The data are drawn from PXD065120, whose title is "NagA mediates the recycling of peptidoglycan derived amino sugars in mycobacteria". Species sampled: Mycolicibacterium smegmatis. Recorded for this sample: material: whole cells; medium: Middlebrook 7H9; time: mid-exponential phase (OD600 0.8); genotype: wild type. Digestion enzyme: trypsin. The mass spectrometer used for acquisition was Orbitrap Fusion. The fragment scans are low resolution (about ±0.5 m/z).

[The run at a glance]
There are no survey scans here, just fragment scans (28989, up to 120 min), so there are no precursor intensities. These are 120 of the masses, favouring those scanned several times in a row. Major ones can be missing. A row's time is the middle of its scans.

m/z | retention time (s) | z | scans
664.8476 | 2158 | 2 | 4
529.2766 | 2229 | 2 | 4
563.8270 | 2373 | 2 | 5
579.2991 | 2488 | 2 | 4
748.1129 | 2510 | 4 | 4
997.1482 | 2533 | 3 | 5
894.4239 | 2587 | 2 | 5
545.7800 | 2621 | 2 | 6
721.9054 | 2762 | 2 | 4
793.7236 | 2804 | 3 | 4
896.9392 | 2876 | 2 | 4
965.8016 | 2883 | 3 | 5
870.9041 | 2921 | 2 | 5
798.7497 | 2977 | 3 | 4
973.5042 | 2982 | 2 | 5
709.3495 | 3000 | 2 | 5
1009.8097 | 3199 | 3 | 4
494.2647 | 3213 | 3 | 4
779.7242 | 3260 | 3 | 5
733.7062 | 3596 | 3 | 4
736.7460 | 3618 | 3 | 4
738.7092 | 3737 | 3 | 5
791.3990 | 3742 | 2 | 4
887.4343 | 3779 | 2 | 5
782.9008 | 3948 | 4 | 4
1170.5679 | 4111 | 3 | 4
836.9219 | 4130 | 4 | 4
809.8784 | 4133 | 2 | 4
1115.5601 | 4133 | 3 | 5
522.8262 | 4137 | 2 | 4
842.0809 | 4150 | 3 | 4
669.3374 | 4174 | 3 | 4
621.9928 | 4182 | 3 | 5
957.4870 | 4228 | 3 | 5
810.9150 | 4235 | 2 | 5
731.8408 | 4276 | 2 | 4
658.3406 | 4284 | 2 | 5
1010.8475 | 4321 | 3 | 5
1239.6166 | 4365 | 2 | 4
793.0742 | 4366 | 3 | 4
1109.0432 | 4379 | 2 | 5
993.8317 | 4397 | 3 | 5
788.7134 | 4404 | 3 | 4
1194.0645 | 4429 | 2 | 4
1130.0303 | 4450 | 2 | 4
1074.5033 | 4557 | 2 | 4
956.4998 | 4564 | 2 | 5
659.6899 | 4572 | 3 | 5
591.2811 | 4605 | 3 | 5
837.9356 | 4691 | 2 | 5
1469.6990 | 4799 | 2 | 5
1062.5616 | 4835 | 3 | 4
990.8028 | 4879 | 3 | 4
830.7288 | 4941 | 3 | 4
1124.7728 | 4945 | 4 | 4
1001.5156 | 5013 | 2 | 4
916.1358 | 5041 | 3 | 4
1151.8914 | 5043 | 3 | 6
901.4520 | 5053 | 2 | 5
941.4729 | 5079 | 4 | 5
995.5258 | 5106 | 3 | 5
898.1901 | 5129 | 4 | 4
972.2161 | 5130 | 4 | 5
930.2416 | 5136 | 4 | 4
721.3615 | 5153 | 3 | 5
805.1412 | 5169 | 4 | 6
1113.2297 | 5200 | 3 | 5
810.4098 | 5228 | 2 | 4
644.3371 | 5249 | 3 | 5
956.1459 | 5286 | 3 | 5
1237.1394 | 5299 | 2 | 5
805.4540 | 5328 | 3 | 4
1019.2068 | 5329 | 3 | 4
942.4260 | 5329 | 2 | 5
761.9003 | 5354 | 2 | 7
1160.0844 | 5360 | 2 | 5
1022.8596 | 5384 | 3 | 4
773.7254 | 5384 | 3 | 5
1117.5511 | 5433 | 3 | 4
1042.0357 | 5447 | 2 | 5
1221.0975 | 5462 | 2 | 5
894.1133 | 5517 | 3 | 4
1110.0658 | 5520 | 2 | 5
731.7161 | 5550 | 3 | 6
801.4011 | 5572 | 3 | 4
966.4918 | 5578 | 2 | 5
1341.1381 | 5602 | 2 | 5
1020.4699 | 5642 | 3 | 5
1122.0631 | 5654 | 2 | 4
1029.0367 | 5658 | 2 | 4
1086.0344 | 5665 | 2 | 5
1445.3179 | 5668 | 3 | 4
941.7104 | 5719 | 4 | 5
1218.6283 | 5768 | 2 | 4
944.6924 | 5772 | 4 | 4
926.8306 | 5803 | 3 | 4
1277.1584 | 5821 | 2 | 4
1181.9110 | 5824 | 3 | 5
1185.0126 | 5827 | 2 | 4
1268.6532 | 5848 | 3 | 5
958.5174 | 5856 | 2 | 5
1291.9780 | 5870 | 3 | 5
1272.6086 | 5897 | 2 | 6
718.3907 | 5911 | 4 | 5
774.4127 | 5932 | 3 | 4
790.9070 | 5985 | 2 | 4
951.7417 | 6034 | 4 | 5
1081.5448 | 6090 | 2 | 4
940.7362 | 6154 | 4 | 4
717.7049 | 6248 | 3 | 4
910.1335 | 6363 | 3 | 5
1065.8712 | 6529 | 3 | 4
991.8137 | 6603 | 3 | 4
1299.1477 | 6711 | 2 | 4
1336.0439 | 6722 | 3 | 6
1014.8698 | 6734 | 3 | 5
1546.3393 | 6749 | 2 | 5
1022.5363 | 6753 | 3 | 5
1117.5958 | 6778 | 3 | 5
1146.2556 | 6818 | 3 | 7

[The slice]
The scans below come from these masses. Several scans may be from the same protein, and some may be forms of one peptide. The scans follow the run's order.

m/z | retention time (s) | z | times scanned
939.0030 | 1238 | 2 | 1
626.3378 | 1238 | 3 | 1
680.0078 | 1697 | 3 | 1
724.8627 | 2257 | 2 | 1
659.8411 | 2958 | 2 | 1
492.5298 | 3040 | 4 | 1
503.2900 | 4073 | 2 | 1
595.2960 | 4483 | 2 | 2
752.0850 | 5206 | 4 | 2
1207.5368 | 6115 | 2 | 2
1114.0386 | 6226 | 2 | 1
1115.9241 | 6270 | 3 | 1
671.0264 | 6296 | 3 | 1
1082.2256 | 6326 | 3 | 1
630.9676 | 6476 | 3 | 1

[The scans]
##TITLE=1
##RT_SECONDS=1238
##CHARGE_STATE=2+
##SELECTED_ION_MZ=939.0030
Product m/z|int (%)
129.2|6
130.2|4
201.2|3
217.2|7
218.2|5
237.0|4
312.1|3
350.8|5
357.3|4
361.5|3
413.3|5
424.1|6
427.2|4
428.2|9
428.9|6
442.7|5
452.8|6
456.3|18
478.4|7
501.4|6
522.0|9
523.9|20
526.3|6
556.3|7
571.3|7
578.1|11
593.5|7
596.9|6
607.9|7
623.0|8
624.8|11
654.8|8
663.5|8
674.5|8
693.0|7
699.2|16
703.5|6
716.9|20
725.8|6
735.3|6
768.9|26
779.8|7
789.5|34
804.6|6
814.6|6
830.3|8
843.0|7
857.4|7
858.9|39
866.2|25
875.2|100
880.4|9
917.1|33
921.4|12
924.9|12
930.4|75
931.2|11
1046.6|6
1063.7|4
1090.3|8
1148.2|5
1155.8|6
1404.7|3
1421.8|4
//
Possible sequences:
* LADRHEAGGRPTTSPIAK - 90%
Annotated peaks: 428.2 is y4 | 814.6 is y8 | 1155.8 is y12 | 789.5 is y15^2 | 456.3 is b4 | 593.5 is b5 | 1063.7 is b10 | 830.3 is b16^2 | 866.2 is b17^2 | 129.2 is y1-18 | 201.2 is y2-17 | 1404.7 is y14-17 | 1046.6 is b10-17 | 930.4 is precursor-18^2

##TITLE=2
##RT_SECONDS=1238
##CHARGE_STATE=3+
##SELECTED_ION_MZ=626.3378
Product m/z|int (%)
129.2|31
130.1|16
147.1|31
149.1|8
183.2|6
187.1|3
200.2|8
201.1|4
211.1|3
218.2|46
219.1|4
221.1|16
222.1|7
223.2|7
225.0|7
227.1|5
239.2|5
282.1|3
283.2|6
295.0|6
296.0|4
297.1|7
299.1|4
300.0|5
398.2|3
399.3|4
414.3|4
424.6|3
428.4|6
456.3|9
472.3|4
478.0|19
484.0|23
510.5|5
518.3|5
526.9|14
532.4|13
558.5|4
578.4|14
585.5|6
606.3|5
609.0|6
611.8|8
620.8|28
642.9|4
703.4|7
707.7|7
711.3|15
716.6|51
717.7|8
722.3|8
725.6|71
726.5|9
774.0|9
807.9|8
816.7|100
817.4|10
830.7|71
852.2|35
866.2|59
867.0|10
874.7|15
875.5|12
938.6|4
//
Same neutral mass as scan 1, at another charge and at about the same time. Recurring here: scan 1's b4, b16^2, b17^2 and y4.
Possible sequences:
* LADRHEAGGRPTTSPIAK - 99%
Annotated peaks: 147.1 is y1 | 218.2 is y2 | 428.4 is y4 | 578.4 is y12^2 | 642.9 is y13^2 | 711.3 is y14^2 | 526.9 is y15^3 | 300.0 is b3 | 456.3 is b4 | 722.3 is b6 | 532.4 is b10^2 | 725.6 is b14^2 | 484.0 is b14^3 | 774.0 is b15^2 | 830.7 is b16^2 | 866.2 is b17^2 | 129.2 is y1-18 | 200.2 is y2-18 | 282.1 is b3-18 | 716.6 is b14-18^2

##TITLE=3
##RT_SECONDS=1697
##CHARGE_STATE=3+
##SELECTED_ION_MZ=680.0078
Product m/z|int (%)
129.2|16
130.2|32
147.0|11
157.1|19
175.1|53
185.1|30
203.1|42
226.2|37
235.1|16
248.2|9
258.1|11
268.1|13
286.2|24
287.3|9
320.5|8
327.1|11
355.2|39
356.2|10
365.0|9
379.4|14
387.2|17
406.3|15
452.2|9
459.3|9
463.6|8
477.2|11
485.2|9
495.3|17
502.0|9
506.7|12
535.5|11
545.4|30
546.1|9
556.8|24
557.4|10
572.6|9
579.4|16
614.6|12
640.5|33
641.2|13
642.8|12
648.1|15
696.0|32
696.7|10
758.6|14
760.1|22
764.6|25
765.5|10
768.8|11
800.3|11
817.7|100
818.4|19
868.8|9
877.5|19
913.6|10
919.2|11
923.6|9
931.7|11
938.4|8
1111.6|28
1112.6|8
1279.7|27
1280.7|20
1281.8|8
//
Possible sequences:
* TTTTPQEPAPHITGEATGTK - 99%
Annotated peaks: 147.0 is y1 | 248.2 is y2 | 406.3 is y4 | 477.2 is y5 | 877.5 is y9 | 1111.6 is y11 | 1279.7 is y13 | 640.5 is y13^2 | 817.7 is y16^2 | 203.1 is b2 | 129.2 is y1-18 | 130.2 is y1-17 | 459.3 is y5-18 | 696.0 is y14-18^2 | 760.1 is y15-18^2 | 185.1 is b2-18 | 286.2 is b3-18 | 387.2 is b4-18 | 572.6 is b11-18^2 | 175.1 is a2 | 1112.6 is y11 M+1 | 1280.7 is y13 M+1

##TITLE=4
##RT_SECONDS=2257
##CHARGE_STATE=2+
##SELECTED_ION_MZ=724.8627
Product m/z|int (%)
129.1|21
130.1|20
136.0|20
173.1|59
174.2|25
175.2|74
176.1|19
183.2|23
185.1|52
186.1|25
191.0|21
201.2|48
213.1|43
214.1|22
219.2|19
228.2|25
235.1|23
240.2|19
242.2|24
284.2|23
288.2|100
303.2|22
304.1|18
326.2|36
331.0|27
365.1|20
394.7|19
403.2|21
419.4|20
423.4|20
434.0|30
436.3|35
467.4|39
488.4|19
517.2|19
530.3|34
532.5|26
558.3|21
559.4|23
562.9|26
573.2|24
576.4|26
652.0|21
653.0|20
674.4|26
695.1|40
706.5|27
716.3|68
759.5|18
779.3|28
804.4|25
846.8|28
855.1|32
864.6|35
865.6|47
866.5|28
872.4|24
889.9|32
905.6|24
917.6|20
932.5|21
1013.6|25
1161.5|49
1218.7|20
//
Possible sequences:
* WRPHPWGEDLR - 99%
Annotated peaks: 175.2 is y1 | 288.2 is y2 | 403.2 is y3 | 532.5 is y4 | 872.4 is y7 | 674.4 is b5 | 917.6 is b7 | 1161.5 is b9 | 326.2 is b2-17 | 559.4 is b4-18 | 716.3 is precursor-18^2

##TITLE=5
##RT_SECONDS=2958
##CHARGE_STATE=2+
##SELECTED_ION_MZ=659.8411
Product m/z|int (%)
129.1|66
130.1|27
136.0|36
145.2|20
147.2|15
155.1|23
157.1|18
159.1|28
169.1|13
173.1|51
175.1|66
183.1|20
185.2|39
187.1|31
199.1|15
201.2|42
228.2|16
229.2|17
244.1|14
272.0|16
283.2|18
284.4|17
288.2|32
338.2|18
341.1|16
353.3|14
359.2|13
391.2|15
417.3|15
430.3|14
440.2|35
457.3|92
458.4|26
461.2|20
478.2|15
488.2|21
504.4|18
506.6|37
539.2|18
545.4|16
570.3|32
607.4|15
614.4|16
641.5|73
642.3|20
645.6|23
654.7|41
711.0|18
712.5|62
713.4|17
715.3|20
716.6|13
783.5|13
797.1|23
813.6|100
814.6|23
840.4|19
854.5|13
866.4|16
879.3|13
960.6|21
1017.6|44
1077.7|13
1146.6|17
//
Possible sequences:
* ATEGFTAALPGQR - 99%
Annotated peaks: 175.1 is y1 | 457.3 is y4 | 570.3 is y5 | 641.5 is y6 | 712.5 is y7 | 813.6 is y8 | 960.6 is y9 | 1017.6 is y10 | 1146.6 is y11 | 173.1 is b2 | 359.2 is b4 | 607.4 is b6 | 157.1 is y1-18 | 155.1 is b2-18 | 341.1 is b4-18 | 488.2 is b5-18 | 145.2 is a2 | 478.2 is a5 | 458.4 is y4 M+1 | 642.3 is y6 M+1 | 713.4 is y7 M+1 | 814.6 is y8 M+1

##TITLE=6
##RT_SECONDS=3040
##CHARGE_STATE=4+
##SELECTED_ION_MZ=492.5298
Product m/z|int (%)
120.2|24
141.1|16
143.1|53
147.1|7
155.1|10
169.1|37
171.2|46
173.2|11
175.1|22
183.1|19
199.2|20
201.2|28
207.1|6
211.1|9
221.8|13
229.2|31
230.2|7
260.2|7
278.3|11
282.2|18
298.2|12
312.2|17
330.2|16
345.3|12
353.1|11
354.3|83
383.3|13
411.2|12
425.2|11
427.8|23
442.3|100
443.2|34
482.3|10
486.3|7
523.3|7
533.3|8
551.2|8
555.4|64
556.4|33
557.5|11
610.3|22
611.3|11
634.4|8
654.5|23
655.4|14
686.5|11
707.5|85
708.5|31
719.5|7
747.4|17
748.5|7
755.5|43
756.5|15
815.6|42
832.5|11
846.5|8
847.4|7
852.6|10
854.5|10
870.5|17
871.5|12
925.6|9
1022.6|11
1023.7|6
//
Possible sequences:
* VVNTHPALLPAFPGAHAVR - 99%
Annotated peaks: 175.1 is y1 | 345.3 is y3 | 173.2 is y3^2 | 482.3 is y4 | 610.3 is y6 | 707.5 is y7 | 354.3 is y7^2 | 854.5 is y8 | 427.8 is y8^2 | 1022.6 is y10 | 199.2 is b2 | 551.2 is b5 | 719.5 is b7 | 832.5 is b8 | 533.3 is b5-18 | 171.2 is a2 | 523.3 is a5 | 925.6 is y9 or y18-18^2 | 120.2 is Imm-F | 611.3 is y6 M+1 | 708.5 is y7 M+1 | 1023.7 is y10 M+1

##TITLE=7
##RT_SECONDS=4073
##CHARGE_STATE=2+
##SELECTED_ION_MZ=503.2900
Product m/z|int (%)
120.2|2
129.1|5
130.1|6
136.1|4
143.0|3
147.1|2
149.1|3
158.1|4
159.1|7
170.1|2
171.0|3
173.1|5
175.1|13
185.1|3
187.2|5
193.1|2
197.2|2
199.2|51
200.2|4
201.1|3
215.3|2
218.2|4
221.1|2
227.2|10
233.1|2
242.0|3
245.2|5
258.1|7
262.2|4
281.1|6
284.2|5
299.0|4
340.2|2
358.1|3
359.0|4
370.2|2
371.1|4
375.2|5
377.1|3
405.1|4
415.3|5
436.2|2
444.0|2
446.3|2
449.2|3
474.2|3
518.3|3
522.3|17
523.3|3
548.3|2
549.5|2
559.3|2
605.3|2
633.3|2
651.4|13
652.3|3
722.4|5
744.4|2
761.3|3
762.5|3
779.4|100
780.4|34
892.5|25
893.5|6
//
Possible sequences:
* ILGAEFLSR - 99%
Annotated peaks: 175.1 is y1 | 262.2 is y2 | 375.2 is y3 | 522.3 is y4 | 651.4 is y5 | 722.4 is y6 | 779.4 is y7 | 892.5 is y8 | 227.2 is b2 | 284.2 is b3 | 744.4 is b7 | 158.1 is y1-17 | 245.2 is y2-17 | 633.3 is y5-18 | 761.3 is y7-18 | 762.5 is y7-17 | 199.2 is a2 | 120.2 is Imm-F | 523.3 is y4 M+1 | 652.3 is y5 M+1 | 780.4 is y7 M+1 | 893.5 is y8 M+1

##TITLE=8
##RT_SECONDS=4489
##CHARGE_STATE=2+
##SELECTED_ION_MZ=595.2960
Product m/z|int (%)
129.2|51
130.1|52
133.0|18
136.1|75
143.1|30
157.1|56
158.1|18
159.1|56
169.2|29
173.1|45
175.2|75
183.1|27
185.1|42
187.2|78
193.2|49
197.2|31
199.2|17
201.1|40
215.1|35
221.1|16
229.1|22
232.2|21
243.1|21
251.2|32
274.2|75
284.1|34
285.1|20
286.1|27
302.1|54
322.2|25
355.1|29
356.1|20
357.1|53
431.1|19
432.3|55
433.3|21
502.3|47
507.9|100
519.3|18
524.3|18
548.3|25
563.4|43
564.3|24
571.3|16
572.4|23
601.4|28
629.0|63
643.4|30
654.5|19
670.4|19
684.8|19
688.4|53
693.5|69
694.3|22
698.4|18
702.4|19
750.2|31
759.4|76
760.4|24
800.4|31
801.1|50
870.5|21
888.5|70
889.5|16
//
Possible sequences:
* DWEASVVLDR - 99%
Annotated peaks: 175.2 is y1 | 502.3 is y4 | 601.4 is y5 | 688.4 is y6 | 759.4 is y7 | 888.5 is y8 | 302.1 is b2 | 431.1 is b3 | 870.5 is y8-18 | 284.1 is b2-18 | 571.3 is b5-18 | 274.2 is a2 | 670.4 is y6-18 or b6-18 | 159.1 is Imm-W | 760.4 is y7 M+1 | 889.5 is y8 M+1

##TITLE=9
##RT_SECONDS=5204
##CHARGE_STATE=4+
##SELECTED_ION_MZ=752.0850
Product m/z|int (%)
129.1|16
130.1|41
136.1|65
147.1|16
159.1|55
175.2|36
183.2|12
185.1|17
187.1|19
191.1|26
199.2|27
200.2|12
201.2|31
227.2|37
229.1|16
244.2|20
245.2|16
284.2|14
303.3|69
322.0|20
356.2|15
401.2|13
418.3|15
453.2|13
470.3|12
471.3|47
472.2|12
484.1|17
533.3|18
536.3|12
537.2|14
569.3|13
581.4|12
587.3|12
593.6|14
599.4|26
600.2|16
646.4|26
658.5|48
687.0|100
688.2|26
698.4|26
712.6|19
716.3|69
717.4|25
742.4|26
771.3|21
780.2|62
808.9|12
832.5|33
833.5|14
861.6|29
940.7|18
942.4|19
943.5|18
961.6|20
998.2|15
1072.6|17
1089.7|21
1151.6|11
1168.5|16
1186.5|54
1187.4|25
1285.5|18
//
Possible sequences:
* DALDLC(+57.02)LSC(+57.02)KGC(+57.02)LSDC(+57.02)PVNVDMATYK - 50%
Annotated peaks: 147.1 is y1 | 471.3 is y8^2 | 569.3 is y10^2 | 940.7 is y24^3 | 187.1 is b2 | 129.1 is y1-18 | 130.1 is y1-17 | 159.1 is a2 | 136.1 is Imm-Y

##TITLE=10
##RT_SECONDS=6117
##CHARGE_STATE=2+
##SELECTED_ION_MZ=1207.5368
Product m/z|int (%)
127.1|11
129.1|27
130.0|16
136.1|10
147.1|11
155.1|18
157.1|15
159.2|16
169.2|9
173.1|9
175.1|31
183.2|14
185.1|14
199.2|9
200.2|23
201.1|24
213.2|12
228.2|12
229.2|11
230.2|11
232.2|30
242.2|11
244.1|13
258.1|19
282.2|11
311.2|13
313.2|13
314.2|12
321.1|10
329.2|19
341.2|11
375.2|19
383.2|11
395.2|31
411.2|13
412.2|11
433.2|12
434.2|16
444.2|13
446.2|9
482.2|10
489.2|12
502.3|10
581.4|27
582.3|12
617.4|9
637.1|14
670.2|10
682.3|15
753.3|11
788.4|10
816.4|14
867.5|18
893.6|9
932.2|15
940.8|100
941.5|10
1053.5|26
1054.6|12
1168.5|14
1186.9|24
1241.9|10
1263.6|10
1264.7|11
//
Possible sequences:
* GANSFGPPSISTEDWNATWYGR isolated at M+1 - 90%
Annotated peaks: 175.1 is y1 | 232.2 is y2 | 395.2 is y3 | 581.4 is y4 | 682.3 is y5 | 753.3 is y6 | 867.5 is y7 | 1053.5 is y8 | 1168.5 is y9 | 940.8 is y16^2 | 129.1 is b2 | 157.1 is y1-18 | 313.2 is b4-17 | 136.1 is Imm-Y | 159.2 is Imm-W | 582.3 is y4 M+1 | 1054.6 is y8 M+1

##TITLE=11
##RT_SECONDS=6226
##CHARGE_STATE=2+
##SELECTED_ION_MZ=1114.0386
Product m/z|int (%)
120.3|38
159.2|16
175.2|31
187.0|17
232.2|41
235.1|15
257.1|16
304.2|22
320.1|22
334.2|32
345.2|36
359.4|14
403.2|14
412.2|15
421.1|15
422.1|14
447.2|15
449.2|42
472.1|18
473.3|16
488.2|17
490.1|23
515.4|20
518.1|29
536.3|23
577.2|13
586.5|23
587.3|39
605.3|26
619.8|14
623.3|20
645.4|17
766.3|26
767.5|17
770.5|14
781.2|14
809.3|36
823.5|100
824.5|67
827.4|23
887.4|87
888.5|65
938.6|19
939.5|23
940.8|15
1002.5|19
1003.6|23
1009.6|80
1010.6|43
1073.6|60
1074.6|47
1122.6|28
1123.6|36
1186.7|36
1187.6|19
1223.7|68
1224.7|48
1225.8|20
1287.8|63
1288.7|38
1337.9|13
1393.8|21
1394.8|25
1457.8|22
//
Possible sequences:
* SSFGEDFGITIADGPM(+15.99)AGLLGR - 99%
Annotated peaks: 232.2 is y2 | 345.2 is y3 | 515.4 is y5 | 586.5 is y6 | 887.4 is y9 | 1002.5 is y10 | 1073.6 is y11 | 1186.7 is y12 | 1287.8 is y13 | 1457.8 is y15 | 623.3 is b6 | 770.5 is b7 | 827.4 is b8 | 304.2 is b3-18 | 490.1 is b5-18 | 605.3 is b6-18 | 809.3 is b8-18 | 175.2 is y1 or b2 | 120.3 is Imm-F | 1074.6 is y11 M+1 | 1187.6 is y12 M+1 | 1288.7 is y13 M+1

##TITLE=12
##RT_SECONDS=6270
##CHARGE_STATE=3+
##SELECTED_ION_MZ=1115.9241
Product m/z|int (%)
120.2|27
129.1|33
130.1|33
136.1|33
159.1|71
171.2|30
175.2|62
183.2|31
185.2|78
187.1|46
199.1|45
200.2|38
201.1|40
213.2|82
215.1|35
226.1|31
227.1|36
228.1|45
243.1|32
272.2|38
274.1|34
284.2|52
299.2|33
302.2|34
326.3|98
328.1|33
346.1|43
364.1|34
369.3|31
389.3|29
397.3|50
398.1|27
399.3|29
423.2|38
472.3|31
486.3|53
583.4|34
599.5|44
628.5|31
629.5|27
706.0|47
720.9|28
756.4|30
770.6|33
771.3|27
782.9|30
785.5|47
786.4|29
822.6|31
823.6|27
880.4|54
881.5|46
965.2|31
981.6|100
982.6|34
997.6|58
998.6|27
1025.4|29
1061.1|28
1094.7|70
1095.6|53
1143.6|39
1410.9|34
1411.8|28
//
Possible sequences:
* VLLAPDDGDKLTDGEILVAPTTNPDWLPTIR - 90%
Annotated peaks: 175.2 is y1 | 389.3 is y3 | 486.3 is y4 | 599.5 is y5 | 785.5 is y6 | 997.6 is y8 | 1410.9 is y12 | 213.2 is b2 | 326.3 is b3 | 397.3 is b4 | 770.6 is b15^2 | 185.2 is a2 | 706.0 is b14^2 or y12^2 | 159.1 is Imm-W | 786.4 is y6 M+1 | 998.6 is y8 M+1 | 1411.8 is y12 M+1

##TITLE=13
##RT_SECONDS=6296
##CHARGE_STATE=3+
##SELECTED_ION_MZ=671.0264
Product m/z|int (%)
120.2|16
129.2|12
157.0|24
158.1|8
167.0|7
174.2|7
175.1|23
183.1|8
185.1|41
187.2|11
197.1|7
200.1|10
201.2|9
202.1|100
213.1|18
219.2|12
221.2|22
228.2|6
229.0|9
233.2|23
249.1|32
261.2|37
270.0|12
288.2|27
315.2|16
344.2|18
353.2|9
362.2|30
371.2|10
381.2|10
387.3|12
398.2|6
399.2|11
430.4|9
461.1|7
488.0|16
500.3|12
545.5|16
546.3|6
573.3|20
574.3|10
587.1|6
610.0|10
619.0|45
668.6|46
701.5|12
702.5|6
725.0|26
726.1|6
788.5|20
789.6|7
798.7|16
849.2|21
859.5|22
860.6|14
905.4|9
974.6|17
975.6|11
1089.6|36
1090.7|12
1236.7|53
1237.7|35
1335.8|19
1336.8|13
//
Possible sequences:
* SNLTFLVFDDASKWVLR - 99%
Annotated peaks: 175.1 is y1 | 288.2 is y2 | 387.3 is y3 | 573.3 is y4 | 701.5 is y5 | 788.5 is y6 | 859.5 is y7 | 430.4 is y7^2 | 974.6 is y8 | 488.0 is y8^2 | 1089.6 is y9 | 545.5 is y9^2 | 1236.7 is y10 | 619.0 is y10^2 | 1335.8 is y11 | 668.6 is y11^2 | 725.0 is y12^2 | 798.7 is y13^2 | 849.2 is y14^2 | 905.4 is y15^2 | 202.1 is b2 | 315.2 is b3 | 157.0 is y1-18 | 610.0 is y10-18^2 | 185.1 is b2-17 | 398.2 is b4-18 | 399.2 is b4-17 | 174.2 is a2 | 120.2 is Imm-F | 574.3 is y4 M+1 | 702.5 is y5 M+1 | 860.6 is y7 M+1 | 975.6 is y8 M+1 | 1090.7 is y9 M+1 | 1237.7 is y10 M+1 | 1336.8 is y11 M+1

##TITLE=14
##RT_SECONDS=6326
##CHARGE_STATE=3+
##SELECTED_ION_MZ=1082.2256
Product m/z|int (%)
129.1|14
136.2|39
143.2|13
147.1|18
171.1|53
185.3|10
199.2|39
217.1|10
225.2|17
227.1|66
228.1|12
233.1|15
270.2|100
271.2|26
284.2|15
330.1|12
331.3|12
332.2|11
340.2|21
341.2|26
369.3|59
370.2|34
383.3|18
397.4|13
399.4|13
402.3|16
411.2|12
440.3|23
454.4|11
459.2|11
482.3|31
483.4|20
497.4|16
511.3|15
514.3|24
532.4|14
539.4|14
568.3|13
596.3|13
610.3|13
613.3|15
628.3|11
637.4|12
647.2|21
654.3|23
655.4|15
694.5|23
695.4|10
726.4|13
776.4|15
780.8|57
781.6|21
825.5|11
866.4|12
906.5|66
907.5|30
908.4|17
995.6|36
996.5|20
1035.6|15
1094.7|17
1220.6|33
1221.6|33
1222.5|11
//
Possible sequences:
* AVVVIGADGNVVYSELVPEIGQEPDYEAALK - 99%
Annotated peaks: 147.1 is y1 | 331.3 is y3 | 402.3 is y4 | 694.5 is y6 | 906.5 is y8 | 1035.6 is y9 | 1220.6 is y11 | 780.8 is y14^2 | 171.1 is b2 | 270.2 is b3 | 369.3 is b4 | 482.3 is b5 | 539.4 is b6 | 995.6 is b11 | 1094.7 is b12 | 129.1 is y1-18 | 514.3 is y5-17 | 143.2 is a2 | 341.2 is a4 | 136.2 is Imm-Y | 695.4 is y6 M+1 | 907.5 is y8 M+1 | 996.5 is b11 M+1

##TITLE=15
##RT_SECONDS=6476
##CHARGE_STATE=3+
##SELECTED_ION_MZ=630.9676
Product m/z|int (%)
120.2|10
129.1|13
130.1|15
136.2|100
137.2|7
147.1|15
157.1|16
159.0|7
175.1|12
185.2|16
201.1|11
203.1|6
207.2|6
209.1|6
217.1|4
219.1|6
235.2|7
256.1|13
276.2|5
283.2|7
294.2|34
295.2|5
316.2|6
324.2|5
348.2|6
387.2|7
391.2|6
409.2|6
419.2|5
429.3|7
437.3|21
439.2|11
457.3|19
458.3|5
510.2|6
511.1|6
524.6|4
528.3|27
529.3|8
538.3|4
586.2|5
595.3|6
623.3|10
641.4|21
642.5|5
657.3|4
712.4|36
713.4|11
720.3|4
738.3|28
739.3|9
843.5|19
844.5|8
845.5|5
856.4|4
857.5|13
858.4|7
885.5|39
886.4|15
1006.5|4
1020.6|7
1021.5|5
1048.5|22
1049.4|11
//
Possible sequences:
* DLAHWDFYMALAYFK - 99%
Annotated peaks: 147.1 is y1 | 294.2 is y2 | 457.3 is y3 | 528.3 is y4 | 641.4 is y5 | 712.4 is y6 | 843.5 is y7 | 1006.5 is y8 | 437.3 is b4 | 219.1 is b4^2 | 623.3 is b5 | 738.3 is b6 | 885.5 is b7 | 1048.5 is b8 | 129.1 is y1-18 | 130.1 is y1-17 | 276.2 is y2-18 | 439.2 is y3-18 | 419.2 is b4-18 | 720.3 is b6-18 | 201.1 is a2 | 409.2 is a4 | 595.3 is a5 | 120.2 is Imm-F | 136.2 is Imm-Y | 159.0 is Imm-W | 458.3 is y3 M+1 | 529.3 is y4 M+1 | 642.5 is y5 M+1 | 713.4 is y6 M+1 | 739.3 is b6 M+1 | 844.5 is y7 M+1 | 886.4 is b7 M+1 | 1049.4 is b8 M+1

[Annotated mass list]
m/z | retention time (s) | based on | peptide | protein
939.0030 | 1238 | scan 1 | LADRHEAGGRPTTSPIAK | Glycine/D-amino acid oxidase (A0R696)
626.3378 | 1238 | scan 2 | LADRHEAGGRPTTSPIAK | Glycine/D-amino acid oxidase (A0R696)
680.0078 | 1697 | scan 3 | TTTTPQEPAPHITGEATGTK | Phosphoenolpyruvate synthase (A0QZ84)
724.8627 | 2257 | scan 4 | WRPHPWGEDLR | Phosphodiesterase (A0QY08)
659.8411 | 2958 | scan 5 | ATEGFTAALPGQR | Glycine/D-amino acid oxidase (A0R696)
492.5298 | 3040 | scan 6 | VVNTHPALLPAFPGAHAVR | purN
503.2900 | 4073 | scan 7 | ILGAEFLSR | purN
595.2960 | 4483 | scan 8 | DWEASVVLDR | Glycine/D-amino acid oxidase (A0R696)
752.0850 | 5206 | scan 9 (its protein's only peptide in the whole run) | DALDLC(+57.02)LSC(+57.02)KGC(+57.02)LSDC(+57.02)PVNVDMATYK (only a guess) | D-lactate dehydrogenase (A0QV92), if the peptide is right (rests on one peptide)
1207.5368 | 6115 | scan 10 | GANSFGPPSISTEDWNATWYGR isolated at M+1 | tkt
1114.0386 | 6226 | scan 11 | SSFGEDFGITIADGPM(+15.99)AGLLGR | tpx
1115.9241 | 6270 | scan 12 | VLLAPDDGDKLTDGEILVAPTTNPDWLPTIR | Phosphoenolpyruvate synthase (A0QZ84)
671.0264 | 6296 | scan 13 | SNLTFLVFDDASKWVLR | fadE36
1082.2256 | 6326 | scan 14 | AVVVIGADGNVVYSELVPEIGQEPDYEAALK | tpx
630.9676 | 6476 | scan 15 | DLAHWDFYMALAYFK | fadE36

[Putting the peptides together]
- Scans 1, 2, 5 and 8: 3 peptides of Glycine/D-amino acid oxidase (MSMEG_6471, A0R696). These scans cover residues 255-267, 375-384 and 452-469 of its 479 residues.
- Scans 3 and 12: 2 peptides of Phosphoenolpyruvate synthase (MSMEG_3934, A0QZ84). These scans cover residues 352-382 and 446-465 of its 772 residues.
- Scans 6 and 7: 2 peptides of Phosphoribosylglycinamide formyltransferase (purN, I7FKH1). These scans cover residues 101-109 and 114-132 of its 209 residues.
- Scans 11 and 14: 2 peptides of Thiol peroxidase (tpx, A0QXZ5). These scans cover residues 109-161 of its 164 residues.
- Scans 13 and 15: 2 peptides of Acyl-CoA dehydrogenase FadE36 (fadE36, I7FMQ8). These scans cover residues 37-53 and 285-299 of its 337 residues.